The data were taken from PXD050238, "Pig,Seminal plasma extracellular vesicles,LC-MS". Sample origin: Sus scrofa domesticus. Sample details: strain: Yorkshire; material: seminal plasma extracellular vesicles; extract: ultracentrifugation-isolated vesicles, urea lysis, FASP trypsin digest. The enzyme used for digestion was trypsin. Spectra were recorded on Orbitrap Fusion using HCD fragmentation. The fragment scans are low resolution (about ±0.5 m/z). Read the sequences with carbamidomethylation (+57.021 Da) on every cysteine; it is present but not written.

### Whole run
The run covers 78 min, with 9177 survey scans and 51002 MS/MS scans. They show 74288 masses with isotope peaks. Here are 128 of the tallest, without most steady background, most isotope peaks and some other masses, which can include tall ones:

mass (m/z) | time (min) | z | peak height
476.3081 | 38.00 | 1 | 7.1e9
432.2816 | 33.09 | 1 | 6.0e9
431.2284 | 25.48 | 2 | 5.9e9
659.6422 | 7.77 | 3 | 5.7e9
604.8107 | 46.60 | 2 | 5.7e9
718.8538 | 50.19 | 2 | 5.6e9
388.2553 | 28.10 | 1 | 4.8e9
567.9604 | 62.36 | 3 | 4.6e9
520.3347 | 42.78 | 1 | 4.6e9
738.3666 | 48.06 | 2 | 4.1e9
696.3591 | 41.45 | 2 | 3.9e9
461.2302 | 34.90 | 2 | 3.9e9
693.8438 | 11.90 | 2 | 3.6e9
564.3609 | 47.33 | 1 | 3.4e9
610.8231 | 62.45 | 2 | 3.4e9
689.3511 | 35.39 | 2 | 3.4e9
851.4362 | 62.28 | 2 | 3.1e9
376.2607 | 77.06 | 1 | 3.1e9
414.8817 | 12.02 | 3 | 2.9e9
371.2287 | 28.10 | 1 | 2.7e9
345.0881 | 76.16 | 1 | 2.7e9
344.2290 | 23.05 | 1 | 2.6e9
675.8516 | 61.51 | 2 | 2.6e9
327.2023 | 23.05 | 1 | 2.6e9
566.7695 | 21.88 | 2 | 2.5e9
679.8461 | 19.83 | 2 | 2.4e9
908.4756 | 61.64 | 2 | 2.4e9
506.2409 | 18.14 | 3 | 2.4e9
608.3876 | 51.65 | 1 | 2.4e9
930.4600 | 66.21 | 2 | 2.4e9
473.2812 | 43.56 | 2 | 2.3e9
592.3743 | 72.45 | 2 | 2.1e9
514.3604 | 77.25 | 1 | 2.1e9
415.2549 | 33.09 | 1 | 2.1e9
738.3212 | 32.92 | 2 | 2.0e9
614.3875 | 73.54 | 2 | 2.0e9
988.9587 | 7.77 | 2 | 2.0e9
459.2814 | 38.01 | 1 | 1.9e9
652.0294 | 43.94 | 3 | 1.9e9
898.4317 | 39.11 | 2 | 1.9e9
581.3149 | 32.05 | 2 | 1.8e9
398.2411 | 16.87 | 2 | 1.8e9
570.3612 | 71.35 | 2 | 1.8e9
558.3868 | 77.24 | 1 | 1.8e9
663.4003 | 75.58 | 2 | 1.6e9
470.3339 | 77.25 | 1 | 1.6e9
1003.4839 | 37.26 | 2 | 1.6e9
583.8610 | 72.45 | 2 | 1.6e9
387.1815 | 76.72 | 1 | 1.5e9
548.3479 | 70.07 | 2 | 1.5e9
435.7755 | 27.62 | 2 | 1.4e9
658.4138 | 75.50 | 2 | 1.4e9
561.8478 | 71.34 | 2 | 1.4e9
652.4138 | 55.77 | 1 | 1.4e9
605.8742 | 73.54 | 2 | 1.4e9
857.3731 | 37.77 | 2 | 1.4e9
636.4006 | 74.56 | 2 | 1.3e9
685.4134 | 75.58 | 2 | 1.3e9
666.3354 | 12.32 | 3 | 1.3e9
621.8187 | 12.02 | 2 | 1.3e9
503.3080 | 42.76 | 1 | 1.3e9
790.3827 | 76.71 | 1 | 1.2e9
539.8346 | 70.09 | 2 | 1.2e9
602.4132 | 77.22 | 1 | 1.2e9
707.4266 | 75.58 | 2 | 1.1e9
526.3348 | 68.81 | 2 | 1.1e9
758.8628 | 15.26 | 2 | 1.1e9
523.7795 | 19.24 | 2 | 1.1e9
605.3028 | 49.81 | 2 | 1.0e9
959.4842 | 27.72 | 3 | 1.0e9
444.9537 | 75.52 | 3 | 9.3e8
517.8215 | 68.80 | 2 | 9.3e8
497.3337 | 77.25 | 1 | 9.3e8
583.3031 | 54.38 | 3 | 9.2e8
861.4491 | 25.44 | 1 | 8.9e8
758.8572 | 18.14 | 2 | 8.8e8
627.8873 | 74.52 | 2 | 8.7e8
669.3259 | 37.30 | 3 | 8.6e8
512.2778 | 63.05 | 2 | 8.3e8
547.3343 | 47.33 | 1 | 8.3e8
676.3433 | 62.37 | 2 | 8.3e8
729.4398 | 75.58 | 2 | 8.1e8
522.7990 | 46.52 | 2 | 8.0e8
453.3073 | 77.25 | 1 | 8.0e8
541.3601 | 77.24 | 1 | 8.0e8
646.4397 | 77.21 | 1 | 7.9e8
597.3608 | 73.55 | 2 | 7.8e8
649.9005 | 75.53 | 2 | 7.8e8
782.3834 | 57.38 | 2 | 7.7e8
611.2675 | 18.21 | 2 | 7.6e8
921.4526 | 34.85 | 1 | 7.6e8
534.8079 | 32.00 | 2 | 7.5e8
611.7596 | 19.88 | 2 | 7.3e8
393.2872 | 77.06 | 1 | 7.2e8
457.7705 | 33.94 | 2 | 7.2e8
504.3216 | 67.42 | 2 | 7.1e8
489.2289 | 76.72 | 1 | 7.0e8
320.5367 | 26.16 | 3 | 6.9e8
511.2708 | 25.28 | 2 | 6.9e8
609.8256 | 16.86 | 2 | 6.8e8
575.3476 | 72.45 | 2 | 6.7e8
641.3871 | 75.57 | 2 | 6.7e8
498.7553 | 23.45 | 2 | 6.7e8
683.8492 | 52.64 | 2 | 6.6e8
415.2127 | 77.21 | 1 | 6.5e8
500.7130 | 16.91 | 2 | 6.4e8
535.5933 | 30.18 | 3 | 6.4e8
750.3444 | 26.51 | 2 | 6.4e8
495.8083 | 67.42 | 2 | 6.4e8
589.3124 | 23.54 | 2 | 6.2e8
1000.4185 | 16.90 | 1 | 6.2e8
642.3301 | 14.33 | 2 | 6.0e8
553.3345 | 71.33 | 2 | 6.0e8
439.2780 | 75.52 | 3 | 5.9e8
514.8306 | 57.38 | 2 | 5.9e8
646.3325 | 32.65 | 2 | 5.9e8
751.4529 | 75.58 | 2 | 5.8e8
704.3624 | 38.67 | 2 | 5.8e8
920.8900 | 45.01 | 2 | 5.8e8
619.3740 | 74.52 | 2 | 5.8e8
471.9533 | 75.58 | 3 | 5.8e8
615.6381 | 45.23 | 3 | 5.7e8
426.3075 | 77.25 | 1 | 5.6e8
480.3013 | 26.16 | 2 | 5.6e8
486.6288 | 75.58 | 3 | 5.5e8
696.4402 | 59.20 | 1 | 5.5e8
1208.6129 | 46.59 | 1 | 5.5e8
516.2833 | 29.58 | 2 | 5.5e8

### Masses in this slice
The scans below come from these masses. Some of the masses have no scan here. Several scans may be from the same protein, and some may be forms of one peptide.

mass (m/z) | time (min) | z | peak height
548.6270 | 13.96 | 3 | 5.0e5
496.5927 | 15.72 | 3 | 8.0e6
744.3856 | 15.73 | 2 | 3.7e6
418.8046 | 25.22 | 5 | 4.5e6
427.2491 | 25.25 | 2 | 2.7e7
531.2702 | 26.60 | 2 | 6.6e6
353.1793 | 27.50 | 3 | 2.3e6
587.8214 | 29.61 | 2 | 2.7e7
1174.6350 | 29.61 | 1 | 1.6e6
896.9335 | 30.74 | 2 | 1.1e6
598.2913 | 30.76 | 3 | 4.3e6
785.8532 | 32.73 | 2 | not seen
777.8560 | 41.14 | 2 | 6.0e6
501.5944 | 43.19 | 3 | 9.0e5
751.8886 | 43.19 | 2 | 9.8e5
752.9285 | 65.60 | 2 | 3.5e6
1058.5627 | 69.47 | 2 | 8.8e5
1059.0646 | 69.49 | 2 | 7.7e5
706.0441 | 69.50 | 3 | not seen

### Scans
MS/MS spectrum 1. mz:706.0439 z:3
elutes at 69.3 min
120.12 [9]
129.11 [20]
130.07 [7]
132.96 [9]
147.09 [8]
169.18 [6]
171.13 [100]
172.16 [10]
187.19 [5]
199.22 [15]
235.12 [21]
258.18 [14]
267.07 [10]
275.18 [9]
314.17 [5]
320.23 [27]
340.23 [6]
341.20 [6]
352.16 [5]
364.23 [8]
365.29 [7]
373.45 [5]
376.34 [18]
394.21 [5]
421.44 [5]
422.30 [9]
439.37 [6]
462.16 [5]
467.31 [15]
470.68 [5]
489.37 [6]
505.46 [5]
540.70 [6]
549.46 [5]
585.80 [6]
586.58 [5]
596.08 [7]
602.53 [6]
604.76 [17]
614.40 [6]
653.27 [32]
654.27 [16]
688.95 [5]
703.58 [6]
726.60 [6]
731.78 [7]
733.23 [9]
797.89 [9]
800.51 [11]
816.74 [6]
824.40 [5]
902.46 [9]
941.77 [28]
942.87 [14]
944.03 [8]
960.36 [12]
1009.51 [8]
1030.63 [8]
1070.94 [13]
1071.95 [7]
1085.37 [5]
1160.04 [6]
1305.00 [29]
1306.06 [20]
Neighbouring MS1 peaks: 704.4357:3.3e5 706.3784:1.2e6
Top candidate: VVDGFFFPHEPIELLTQK
Estimated confidence: 99%
Explained peaks: {"147.09": "y1", "275.18": "y2", "376.34": "y3", "489.37": "y4", "602.53": "y5", "731.78": "y6", "941.77": "y8", "1070.94": "y9", "604.76": "y10++", "1305.00": "y11", "653.27": "y11++", "726.60": "y12++", "902.46": "y15++", "1009.51": "y17++", "199.22": "b2", "314.17": "b3", "258.18": "y2-NH3", "171.13": "a2", "120.12": "F immonium", "942.87": "y8 M+1", "1071.95": "y9 M+1", "1306.06": "y11 M+1"}

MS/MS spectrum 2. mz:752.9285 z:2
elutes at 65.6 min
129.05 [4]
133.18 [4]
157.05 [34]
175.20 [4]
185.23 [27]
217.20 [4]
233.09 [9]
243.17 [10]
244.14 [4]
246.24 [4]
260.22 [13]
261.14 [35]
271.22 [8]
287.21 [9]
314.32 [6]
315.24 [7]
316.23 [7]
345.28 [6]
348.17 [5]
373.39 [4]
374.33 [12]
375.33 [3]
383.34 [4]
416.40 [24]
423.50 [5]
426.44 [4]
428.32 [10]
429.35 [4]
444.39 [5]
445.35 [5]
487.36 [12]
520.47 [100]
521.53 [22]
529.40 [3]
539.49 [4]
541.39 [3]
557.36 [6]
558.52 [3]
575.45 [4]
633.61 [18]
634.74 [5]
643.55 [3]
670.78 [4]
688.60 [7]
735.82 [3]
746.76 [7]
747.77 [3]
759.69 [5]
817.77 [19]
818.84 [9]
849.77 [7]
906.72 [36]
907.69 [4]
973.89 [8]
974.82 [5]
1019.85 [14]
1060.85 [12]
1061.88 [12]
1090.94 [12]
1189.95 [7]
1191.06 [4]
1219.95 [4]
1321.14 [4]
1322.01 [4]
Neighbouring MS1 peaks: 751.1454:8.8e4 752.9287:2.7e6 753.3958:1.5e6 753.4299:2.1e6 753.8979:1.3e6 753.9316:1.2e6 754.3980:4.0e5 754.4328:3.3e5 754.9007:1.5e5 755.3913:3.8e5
Top candidate: AIMESGVAIIPYLK
Estimated confidence: 99%
Explained peaks: {"260.22": "y2", "423.50": "y3", "520.47": "y4", "633.61": "y5", "746.76": "y6", "817.77": "y7", "973.89": "y9", "487.36": "y9++", "1060.85": "y10", "1189.95": "y11", "185.23": "b2", "316.23": "b3", "445.35": "b4", "688.60": "b7", "759.69": "b8", "428.32": "b4-NH3", "157.05": "a2", "429.35": "b4-NH3 M+1", "521.53": "y4 M+1", "634.74": "y5 M+1", "747.77": "y6 M+1", "818.84": "y7 M+1", "974.82": "y9 M+1", "1191.06": "y11 M+1"}

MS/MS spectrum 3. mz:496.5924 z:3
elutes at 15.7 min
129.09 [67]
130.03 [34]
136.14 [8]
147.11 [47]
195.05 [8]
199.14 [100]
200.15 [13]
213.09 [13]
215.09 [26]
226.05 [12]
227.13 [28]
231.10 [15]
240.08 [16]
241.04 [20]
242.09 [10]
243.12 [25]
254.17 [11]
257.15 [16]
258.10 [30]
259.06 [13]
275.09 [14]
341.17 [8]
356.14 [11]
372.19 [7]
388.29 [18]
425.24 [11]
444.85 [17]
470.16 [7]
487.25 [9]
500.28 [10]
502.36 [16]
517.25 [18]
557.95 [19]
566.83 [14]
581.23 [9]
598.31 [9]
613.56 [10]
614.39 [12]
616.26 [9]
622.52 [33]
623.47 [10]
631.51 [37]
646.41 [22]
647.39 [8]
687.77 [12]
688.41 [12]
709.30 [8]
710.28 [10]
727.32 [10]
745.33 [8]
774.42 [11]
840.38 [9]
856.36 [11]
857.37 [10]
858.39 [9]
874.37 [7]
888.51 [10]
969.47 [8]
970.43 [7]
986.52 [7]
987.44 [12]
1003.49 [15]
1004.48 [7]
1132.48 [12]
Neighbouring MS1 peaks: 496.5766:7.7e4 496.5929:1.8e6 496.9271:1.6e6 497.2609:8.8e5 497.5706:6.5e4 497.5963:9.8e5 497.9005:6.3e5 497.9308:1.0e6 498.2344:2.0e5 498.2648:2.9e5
Top candidate: LLEEDNKEELQK
Estimated confidence: 99%
Explained peaks: {"147.11": "y1", "275.09": "y2", "388.29": "y3", "517.25": "y4", "646.41": "y5", "774.42": "y6", "888.51": "y7", "444.85": "y7++", "1003.49": "y8", "502.36": "y8++", "1132.48": "y9", "566.83": "y9++", "631.51": "y10++", "687.77": "y11++", "227.13": "b2", "356.14": "b3", "129.09": "y1-H2O", "257.15": "y2-H2O", "258.10": "y2-NH3", "500.28": "y4-NH3", "986.52": "y8-NH3", "557.95": "y9-H2O++", "622.52": "y10-H2O++", "598.31": "b10-H2O++", "199.14": "a2", "647.39": "y5 M+1", "1004.48": "y8 M+1"}

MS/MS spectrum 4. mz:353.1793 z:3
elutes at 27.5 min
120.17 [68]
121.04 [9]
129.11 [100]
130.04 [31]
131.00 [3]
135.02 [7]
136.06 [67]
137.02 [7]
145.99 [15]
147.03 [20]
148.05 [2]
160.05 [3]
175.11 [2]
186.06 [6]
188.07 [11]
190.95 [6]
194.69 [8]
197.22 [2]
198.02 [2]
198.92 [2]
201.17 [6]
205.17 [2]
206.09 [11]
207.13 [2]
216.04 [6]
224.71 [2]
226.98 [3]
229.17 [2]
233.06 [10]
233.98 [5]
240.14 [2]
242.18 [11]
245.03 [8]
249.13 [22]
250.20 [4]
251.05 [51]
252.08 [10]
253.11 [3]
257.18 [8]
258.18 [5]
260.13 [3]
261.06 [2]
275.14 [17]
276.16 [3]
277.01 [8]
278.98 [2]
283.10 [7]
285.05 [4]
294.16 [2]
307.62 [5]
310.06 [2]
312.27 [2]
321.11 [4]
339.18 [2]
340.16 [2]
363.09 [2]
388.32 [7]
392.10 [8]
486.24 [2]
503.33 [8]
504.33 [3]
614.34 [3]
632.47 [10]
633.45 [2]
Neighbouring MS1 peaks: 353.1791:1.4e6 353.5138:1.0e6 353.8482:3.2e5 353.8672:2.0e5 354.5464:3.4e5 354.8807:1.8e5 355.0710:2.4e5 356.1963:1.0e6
Top candidate: DYFEDLKK
Estimated confidence: 95%
Explained peaks: {"147.03": "y1", "275.14": "y2", "388.32": "y3", "194.69": "y3++", "503.33": "y4", "632.47": "y5", "278.98": "b2", "129.11": "y1-H2O", "251.05": "a2", "120.17": "F immonium", "136.06": "Y immonium", "504.33": "y4 M+1", "633.45": "y5 M+1"}

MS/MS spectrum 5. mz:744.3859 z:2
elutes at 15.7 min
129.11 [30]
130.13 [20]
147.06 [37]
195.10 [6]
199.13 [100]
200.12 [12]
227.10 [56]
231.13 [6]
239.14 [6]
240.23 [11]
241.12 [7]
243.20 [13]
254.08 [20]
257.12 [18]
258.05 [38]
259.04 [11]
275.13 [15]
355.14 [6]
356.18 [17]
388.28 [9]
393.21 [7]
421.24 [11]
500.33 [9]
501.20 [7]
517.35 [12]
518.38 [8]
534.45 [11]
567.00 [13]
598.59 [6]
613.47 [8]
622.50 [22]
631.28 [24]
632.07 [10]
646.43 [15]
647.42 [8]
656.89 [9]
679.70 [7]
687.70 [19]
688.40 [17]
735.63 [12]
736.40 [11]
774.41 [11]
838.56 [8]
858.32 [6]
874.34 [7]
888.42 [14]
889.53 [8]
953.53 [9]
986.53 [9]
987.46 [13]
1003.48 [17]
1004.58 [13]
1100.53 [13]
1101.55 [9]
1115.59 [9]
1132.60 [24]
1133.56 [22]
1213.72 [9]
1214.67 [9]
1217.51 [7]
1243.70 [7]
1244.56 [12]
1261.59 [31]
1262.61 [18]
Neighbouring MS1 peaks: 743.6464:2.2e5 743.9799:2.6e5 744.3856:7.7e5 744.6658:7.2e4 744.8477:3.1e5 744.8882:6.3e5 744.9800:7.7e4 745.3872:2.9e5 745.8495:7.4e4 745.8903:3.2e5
The same neutral mass as scan 3, at another charge and at about the same time. The peaks in common include scan 3's y4, y5, y6, y7, y8, y9, y9++ and y10++.
Top candidate: LLEEDNKEELQK
Estimated confidence: 99%
Explained peaks: {"147.06": "y1", "275.13": "y2", "388.28": "y3", "517.35": "y4", "646.43": "y5", "774.41": "y6", "888.42": "y7", "1003.48": "y8", "1132.60": "y9", "567.00": "y9++", "1261.59": "y10", "631.28": "y10++", "227.10": "b2", "356.18": "b3", "1100.53": "b9", "129.11": "y1-H2O", "257.12": "y2-H2O", "258.05": "y2-NH3", "500.33": "y4-NH3", "1243.70": "y10-H2O", "1244.56": "y10-NH3", "953.53": "b8-H2O", "199.13": "a2", "735.63": "prec-H2O++", "647.42": "y5 M+1", "889.53": "y7 M+1", "1004.58": "y8 M+1", "1101.55": "b9 M+1", "1262.61": "y10 M+1"}

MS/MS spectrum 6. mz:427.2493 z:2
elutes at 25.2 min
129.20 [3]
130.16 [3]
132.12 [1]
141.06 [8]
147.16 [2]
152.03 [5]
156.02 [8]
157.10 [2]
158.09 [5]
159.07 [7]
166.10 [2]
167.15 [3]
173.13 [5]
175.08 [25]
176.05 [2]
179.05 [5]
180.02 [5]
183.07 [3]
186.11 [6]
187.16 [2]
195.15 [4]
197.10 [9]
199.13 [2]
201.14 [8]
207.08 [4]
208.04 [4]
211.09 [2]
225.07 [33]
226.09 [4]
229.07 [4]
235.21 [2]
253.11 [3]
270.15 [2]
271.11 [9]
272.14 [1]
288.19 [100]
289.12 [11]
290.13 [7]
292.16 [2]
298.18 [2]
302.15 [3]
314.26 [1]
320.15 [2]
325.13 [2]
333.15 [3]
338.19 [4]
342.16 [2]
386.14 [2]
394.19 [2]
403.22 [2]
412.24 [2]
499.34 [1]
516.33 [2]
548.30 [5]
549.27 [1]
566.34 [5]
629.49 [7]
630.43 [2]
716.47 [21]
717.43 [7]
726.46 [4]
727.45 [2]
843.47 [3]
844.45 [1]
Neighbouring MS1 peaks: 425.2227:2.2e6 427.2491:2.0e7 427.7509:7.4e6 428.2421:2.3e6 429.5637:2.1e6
Top candidate: HSLIDIR
Estimated confidence: 99%
Explained peaks: {"175.08": "y1", "288.19": "y2", "403.22": "y3", "629.49": "y5", "716.47": "y6", "225.07": "b2", "338.19": "b3", "566.34": "b5", "158.09": "y1-NH3", "270.15": "y2-H2O", "271.11": "y2-NH3", "386.14": "y3-NH3", "207.08": "b2-H2O", "320.15": "b3-H2O", "548.30": "b5-H2O", "197.10": "a2", "549.27": "b5-H2O M+1", "630.43": "y5 M+1", "717.43": "y6 M+1"}

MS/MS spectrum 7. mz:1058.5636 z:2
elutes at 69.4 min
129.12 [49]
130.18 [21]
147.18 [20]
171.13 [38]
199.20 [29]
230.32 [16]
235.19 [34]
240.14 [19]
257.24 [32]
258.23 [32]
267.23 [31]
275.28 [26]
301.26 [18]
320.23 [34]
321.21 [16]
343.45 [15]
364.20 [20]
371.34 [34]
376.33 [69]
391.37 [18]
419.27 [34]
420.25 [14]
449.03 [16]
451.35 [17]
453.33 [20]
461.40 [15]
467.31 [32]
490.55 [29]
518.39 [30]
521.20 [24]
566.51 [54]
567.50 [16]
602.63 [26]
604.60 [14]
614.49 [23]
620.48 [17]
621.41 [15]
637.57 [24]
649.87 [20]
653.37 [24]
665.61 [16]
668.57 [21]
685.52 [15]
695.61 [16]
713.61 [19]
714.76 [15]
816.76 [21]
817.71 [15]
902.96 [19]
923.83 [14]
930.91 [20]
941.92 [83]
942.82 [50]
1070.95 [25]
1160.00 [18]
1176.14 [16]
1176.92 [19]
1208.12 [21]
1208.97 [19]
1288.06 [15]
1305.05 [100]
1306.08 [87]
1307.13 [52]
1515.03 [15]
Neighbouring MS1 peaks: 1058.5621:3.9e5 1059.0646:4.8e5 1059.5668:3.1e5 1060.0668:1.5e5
Same neutral mass as scan 1, in a different charge state and at about the same time. Shared peaks include that scan's y1, y2, y3, y5, y8, y9, y10++ and y11.
Top candidate: VVDGFFFPHEPIELLTQK
Estimated confidence: 99%
Explained peaks: {"147.18": "y1", "275.28": "y2", "376.33": "y3", "602.63": "y5", "941.92": "y8", "1070.95": "y9", "604.60": "y10++", "1305.05": "y11", "199.20": "b2", "371.34": "b4", "518.39": "b5", "665.61": "b6", "1515.03": "b13", "129.12": "y1-H2O", "257.24": "y2-H2O", "713.61": "y6-H2O", "171.13": "a2", "343.45": "a4", "942.82": "y8 M+1", "1306.08": "y11 M+1"}

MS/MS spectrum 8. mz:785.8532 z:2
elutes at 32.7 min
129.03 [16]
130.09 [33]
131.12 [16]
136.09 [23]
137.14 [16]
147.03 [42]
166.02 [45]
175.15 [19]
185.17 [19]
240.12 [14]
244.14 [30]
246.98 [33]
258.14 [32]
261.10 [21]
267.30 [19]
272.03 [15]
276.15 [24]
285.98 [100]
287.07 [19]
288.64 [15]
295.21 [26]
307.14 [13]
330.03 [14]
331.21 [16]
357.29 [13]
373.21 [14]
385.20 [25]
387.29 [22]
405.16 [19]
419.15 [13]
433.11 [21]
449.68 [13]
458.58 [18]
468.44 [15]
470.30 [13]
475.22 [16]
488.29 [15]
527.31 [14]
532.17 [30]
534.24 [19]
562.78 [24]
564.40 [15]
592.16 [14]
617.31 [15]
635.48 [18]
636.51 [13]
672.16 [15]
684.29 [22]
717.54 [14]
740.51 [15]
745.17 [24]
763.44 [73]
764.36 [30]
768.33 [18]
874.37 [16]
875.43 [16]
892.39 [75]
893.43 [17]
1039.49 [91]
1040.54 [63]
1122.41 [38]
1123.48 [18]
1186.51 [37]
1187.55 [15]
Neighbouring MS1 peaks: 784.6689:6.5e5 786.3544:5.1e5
Top candidate: GDIVM[Oxidation]FEGATEEEK
Estimated confidence: 99%
Explained peaks: {"147.03": "y1", "276.15": "y2", "405.16": "y3", "534.24": "y4", "763.44": "y7", "892.39": "y8", "1039.49": "y9", "1186.51": "y10", "285.98": "b3", "385.20": "b4", "532.17": "b5", "129.03": "y1-H2O", "130.09": "y1-NH3", "617.31": "y5-H2O", "874.37": "y8-H2O", "258.14": "a3", "357.29": "a4", "764.36": "y7 M+1", "893.43": "y8 M+1", "1040.54": "y9 M+1", "1187.55": "y10 M+1"}

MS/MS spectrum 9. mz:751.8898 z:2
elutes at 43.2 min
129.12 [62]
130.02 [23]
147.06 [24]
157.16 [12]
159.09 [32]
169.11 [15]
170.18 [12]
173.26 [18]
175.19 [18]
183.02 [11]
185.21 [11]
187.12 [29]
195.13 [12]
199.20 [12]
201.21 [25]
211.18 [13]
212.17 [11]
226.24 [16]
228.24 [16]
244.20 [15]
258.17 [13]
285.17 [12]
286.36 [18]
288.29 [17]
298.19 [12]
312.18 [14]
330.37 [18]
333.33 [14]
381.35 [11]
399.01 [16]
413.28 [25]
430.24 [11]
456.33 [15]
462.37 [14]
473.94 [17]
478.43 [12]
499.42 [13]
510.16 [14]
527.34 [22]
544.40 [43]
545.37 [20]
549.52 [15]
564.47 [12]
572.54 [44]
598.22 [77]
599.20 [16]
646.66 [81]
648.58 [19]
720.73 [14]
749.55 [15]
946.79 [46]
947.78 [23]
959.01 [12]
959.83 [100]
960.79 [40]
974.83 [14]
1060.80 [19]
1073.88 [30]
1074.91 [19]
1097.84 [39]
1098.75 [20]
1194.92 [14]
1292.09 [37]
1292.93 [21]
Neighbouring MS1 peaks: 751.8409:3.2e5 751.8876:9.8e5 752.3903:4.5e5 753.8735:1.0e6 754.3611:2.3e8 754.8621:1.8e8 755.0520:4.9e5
Top candidate: WDKNPLTWESVK
Estimated confidence: 99%
Explained peaks: {"333.33": "y3", "462.37": "y4", "648.58": "y5", "749.55": "y6", "959.83": "y8", "1073.88": "y9", "430.24": "b3", "544.40": "b4", "129.12": "y1-H2O", "413.28": "b3-NH3", "527.34": "b4-NH3", "545.37": "b4 M+1", "960.79": "y8 M+1", "1074.91": "y9 M+1"}

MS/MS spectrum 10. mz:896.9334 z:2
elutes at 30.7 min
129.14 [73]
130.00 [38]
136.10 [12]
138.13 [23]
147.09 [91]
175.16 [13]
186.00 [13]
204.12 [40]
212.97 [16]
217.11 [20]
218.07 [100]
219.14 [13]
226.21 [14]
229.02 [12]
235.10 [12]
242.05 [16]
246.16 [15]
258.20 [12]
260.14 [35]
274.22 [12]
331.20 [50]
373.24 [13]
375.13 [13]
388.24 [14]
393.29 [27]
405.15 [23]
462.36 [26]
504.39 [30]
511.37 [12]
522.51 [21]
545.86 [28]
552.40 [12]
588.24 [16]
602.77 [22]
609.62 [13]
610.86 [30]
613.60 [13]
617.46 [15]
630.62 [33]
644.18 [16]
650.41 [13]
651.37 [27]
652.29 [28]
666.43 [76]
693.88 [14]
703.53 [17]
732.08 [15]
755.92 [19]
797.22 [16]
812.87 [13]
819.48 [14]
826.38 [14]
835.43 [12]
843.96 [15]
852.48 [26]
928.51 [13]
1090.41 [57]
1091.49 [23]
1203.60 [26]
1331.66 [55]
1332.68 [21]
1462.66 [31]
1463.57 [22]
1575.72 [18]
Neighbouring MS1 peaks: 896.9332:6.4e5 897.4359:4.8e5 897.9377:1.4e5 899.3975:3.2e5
Top candidate: APDYERNEDLQMIAK
Estimated confidence: 99%
Explained peaks: {"147.09": "y1", "218.07": "y2", "331.20": "y3", "462.36": "y4", "703.53": "y6", "609.62": "y10++", "812.87": "y13++", "1090.41": "b9", "545.86": "b9++", "1203.60": "b10", "1331.66": "b11", "666.43": "b11++", "1462.66": "b12", "1575.72": "b13", "129.14": "y1-H2O", "732.08": "b12++ or b6", "136.10": "Y immonium", "1091.49": "b9 M+1", "1332.68": "b11 M+1", "1463.57": "b12 M+1"}

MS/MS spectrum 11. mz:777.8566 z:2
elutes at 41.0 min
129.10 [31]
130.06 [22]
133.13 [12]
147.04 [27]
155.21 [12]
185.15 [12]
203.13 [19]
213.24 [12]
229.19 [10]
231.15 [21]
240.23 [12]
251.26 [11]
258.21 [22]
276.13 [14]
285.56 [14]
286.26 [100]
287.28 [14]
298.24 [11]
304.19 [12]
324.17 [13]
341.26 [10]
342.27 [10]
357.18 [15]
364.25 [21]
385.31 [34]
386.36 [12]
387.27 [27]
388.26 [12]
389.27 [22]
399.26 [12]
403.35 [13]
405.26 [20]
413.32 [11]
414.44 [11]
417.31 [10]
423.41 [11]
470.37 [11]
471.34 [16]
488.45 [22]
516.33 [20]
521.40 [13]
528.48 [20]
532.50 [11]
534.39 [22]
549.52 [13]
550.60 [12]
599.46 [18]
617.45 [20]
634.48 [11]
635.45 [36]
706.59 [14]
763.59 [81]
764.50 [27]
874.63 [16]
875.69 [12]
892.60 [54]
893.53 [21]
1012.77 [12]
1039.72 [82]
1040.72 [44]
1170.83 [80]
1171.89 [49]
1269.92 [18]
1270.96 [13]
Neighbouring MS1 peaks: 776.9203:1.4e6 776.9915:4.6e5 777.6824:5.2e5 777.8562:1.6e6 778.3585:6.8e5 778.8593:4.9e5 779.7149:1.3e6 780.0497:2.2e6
Compared with scan 8, the neutral mass is about 15.99 Da lighter. The peaks in common include that scan's b4, y1, y2, y3, y4, y7, y8 and y9. Moved by the same mass: scan 8's b5 to 516.33, y10 to 1170.83.
Top candidate: GDIVMFEGATEEEK
Estimated confidence: 99%
Explained peaks: {"147.04": "y1", "276.13": "y2", "405.26": "y3", "534.39": "y4", "635.45": "y5", "706.59": "y6", "763.59": "y7", "892.60": "y8", "1039.72": "y9", "1170.83": "y10", "1269.92": "y11", "286.26": "b3", "385.31": "b4", "516.33": "b5", "129.10": "y1-H2O", "387.27": "y3-H2O", "617.45": "y5-H2O", "155.21": "b2-H2O", "488.45": "a5", "258.21": "a3 or y2-H2O", "386.36": "b4 M+1", "764.50": "y7 M+1", "893.53": "y8 M+1", "1040.72": "y9 M+1", "1171.89": "y10 M+1", "1270.96": "y11 M+1"}

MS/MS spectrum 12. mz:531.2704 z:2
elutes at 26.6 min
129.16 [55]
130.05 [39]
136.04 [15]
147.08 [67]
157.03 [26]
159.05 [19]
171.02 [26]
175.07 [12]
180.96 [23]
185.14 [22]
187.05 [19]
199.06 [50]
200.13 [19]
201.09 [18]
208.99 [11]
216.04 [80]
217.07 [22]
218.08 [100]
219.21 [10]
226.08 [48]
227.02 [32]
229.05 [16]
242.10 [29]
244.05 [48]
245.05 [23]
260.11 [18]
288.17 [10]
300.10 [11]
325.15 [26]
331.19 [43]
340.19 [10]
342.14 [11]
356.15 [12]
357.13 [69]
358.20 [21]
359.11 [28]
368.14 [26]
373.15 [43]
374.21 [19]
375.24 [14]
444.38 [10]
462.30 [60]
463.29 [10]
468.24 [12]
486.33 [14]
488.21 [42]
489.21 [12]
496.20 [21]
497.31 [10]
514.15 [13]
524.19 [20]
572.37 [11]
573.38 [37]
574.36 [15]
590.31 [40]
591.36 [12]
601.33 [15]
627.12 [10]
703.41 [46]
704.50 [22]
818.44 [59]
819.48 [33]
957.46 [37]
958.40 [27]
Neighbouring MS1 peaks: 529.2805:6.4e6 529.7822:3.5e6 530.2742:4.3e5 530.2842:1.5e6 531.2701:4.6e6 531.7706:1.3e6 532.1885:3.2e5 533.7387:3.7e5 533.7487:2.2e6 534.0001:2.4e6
Against scan 10, the neutral mass is about 731.33 Da lighter. Shared peaks include that scan's y1, y2, y3, y4 and y6. Shifted by that mass: scan 10's b9 to 359.11 (b3 here).
Top candidate: NEDLQMIAK
Estimated confidence: 99%
Explained peaks: {"147.08": "y1", "218.08": "y2", "331.19": "y3", "462.30": "y4", "590.31": "y5", "703.41": "y6", "818.44": "y7", "244.05": "b2", "359.11": "b3", "129.16": "y1-H2O", "226.08": "b2-H2O", "342.14": "b3-NH3", "216.04": "a2", "463.29": "y4 M+1", "591.36": "y5 M+1", "704.50": "y6 M+1", "819.48": "y7 M+1"}

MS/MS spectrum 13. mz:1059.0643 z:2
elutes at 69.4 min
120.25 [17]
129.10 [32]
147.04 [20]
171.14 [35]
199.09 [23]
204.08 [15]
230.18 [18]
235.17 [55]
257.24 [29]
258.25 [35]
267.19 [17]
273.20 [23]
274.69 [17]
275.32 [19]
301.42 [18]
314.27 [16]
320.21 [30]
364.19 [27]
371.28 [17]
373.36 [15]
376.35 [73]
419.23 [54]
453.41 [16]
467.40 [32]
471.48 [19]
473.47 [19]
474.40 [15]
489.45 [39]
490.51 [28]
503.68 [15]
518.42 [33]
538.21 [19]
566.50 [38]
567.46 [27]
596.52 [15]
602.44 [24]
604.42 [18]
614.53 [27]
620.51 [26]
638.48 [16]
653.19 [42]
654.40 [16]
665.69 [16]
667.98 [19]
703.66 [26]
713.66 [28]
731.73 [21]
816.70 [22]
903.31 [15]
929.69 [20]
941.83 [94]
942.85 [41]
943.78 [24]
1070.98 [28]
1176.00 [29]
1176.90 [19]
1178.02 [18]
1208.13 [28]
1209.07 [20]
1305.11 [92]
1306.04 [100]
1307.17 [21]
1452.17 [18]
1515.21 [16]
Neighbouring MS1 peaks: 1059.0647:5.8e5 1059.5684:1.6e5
Top candidate: VVDGFFFPHEPIELLTQK at M+1
Estimated confidence: 99%
Explained peaks: {"275.32": "y2", "376.35": "y3", "489.45": "y4", "602.44": "y5", "731.73": "y6", "941.83": "y8", "1070.98": "y9", "1208.13": "y10", "1305.11": "y11", "653.19": "y11++", "1452.17": "y12", "314.27": "b3", "371.28": "b4", "518.42": "b5", "665.69": "b6", "1176.00": "b10", "1515.21": "b13", "471.48": "y4-H2O", "713.66": "y6-H2O", "120.25": "F immonium", "942.85": "y8 M+1", "1176.90": "b10 M+1", "1209.07": "y10 M+1"}

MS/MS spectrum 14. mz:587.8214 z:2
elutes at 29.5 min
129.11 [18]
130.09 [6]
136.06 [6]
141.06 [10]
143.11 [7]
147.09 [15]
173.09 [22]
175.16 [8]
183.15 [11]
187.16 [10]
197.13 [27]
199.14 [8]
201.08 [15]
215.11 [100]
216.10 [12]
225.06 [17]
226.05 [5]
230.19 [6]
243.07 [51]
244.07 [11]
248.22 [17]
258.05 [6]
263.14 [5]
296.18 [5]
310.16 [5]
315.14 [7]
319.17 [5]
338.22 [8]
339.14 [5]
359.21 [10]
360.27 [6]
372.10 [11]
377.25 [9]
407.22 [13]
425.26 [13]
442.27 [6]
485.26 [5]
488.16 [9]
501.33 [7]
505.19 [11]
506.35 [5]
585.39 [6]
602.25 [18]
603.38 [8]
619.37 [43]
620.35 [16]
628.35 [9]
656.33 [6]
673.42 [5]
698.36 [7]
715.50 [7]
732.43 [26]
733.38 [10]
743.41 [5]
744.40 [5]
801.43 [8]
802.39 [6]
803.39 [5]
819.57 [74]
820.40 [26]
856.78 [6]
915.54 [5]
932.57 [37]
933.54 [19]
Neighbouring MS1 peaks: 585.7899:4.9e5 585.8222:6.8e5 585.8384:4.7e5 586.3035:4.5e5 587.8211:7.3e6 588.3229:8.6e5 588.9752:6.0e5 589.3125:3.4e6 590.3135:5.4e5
Top candidate: ELLSINQETK
Estimated confidence: 99%
Explained peaks: {"147.09": "y1", "248.22": "y2", "377.25": "y3", "505.19": "y4", "619.37": "y5", "310.16": "y5++", "732.43": "y6", "819.57": "y7", "932.57": "y8", "243.07": "b2", "129.11": "y1-H2O", "230.19": "y2-H2O", "359.21": "y3-H2O", "715.50": "y6-NH3", "801.43": "y7-H2O", "915.54": "y8-NH3", "338.22": "b3-H2O", "425.26": "b4-H2O", "215.11": "a2", "620.35": "y5 M+1", "733.38": "y6 M+1", "820.40": "y7 M+1", "933.54": "y8 M+1"}

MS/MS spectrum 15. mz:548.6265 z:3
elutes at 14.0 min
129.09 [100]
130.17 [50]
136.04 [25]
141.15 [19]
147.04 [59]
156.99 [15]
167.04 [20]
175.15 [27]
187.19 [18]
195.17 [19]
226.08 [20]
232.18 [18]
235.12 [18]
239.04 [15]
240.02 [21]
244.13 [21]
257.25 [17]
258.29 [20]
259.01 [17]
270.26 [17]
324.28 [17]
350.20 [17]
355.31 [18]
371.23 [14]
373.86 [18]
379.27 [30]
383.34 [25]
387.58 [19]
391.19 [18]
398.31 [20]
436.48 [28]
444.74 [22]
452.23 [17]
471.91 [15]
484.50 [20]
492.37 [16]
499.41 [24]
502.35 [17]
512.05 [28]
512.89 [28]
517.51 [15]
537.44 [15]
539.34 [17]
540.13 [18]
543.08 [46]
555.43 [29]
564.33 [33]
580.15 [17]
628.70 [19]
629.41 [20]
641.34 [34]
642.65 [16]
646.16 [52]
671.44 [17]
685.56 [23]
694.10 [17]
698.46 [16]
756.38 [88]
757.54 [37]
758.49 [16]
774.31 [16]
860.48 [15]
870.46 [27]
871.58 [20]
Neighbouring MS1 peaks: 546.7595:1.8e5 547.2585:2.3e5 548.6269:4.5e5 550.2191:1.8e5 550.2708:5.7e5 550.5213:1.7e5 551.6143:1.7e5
Against scan 5, this peptide measures about 156.10 Da heavier. The peaks in common include scan 5's y1 and y5. Moved by the same mass: that scan's b2 to 383.34 (b3 here).
Top candidate: RLLEEDNKEELQK
Estimated confidence: 99%
Explained peaks: {"147.04": "y1", "646.16": "y5", "444.74": "y7++", "502.35": "y8++", "270.26": "b2", "383.34": "b3", "641.34": "b5", "756.38": "b6", "870.46": "b7", "564.33": "b9++", "628.70": "b10++", "685.56": "b11++", "371.23": "y3-NH3", "555.43": "b9-H2O++", "355.31": "a3", "129.09": "a1 or y1-H2O", "757.54": "b6 M+1"}

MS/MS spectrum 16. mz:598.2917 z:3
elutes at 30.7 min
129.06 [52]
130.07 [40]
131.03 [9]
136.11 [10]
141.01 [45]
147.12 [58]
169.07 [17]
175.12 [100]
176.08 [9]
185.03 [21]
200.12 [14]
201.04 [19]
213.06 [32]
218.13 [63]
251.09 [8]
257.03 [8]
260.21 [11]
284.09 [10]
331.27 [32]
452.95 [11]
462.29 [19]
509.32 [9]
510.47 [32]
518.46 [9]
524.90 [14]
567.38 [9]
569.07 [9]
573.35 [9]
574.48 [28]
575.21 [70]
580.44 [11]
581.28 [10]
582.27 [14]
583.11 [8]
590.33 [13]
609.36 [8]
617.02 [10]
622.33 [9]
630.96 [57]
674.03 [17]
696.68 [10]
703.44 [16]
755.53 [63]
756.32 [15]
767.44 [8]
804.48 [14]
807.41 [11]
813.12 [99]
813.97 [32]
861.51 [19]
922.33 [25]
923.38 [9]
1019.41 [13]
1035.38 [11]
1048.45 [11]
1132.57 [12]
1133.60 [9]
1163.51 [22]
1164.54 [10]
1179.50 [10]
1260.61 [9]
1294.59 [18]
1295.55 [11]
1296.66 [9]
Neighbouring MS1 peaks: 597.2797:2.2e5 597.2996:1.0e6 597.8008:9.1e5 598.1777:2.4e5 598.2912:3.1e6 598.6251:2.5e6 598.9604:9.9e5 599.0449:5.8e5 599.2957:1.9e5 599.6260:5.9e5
The same neutral mass as scan 10, at another charge and at about the same time. Recurring here: scan 10's y1, y2, y3, y4, y6, y10++ and y13++.
Top candidate: APDYERNEDLQMIAK
Estimated confidence: 99%
Explained peaks: {"147.12": "y1", "218.13": "y2", "331.27": "y3", "462.29": "y4", "590.33": "y5", "703.44": "y6", "609.36": "y10++", "674.03": "y11++", "755.53": "y12++", "813.12": "y13++", "861.51": "y14++", "169.07": "b2", "284.09": "b3", "129.06": "y1-H2O", "200.12": "y2-H2O", "573.35": "y5-NH3", "141.01": "a2", "136.11": "Y immonium"}

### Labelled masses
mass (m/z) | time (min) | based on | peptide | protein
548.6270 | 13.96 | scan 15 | RLLEEDNKEELQK | PGM2
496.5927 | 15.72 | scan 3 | LLEEDNKEELQK | PGM2
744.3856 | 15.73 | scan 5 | LLEEDNKEELQK | PGM2
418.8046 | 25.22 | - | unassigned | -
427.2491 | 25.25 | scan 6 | HSLIDIR | Carboxylic ester hydrolase (A0A4X1UCE7)
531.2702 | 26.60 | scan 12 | NEDLQMIAK | Carboxylic ester hydrolase (A0A4X1UCE7)
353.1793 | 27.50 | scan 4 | DYFEDLKK | PGM2
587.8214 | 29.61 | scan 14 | ELLSINQETK | Carboxylic ester hydrolase (A0A4X1UCE7)
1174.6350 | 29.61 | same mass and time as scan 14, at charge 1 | ELLSINQETK | Carboxylic ester hydrolase (A0A4X1UCE7)
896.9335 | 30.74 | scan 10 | APDYERNEDLQMIAK | Carboxylic ester hydrolase (A0A4X1UCE7)
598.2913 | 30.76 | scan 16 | APDYERNEDLQMIAK | Carboxylic ester hydrolase (A0A4X1UCE7)
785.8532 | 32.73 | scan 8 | GDIVM[Oxidation]FEGATEEEK | Carboxylic ester hydrolase (A0A4X1UCE7)
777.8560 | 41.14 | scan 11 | GDIVMFEGATEEEK | Carboxylic ester hydrolase (A0A4X1UCE7)
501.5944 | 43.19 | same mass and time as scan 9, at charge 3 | WDKNPLTWESVK | PGM2
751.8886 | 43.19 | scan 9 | WDKNPLTWESVK | PGM2
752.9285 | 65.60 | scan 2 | AIMESGVAIIPYLK | Carboxylic ester hydrolase (A0A4X1UCE7)
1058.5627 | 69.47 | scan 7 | VVDGFFFPHEPIELLTQK | Carboxylic ester hydrolase (A0A4X1UCE7)
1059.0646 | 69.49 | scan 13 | VVDGFFFPHEPIELLTQK at M+1 | Carboxylic ester hydrolase (A0A4X1UCE7)
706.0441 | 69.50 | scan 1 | VVDGFFFPHEPIELLTQK | Carboxylic ester hydrolase (A0A4X1UCE7)

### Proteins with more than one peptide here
- Scans 1, 2, 6, 7, 8, 10, 11, 12, 13, 14 and 16: 7 peptides of Carboxylic ester hydrolase (A0A4X1UCE7). These scans cover residues 280-308, 331-340, 345-362, 426-432 and 501-514 of its 607 residues.
- Scans 3, 4, 5, 9 and 15: 4 peptides of Phosphoglucomutase 2 (PGM2, A0A4X1V2W4). These scans cover residues 37-61 and 240-247 of its 624 residues.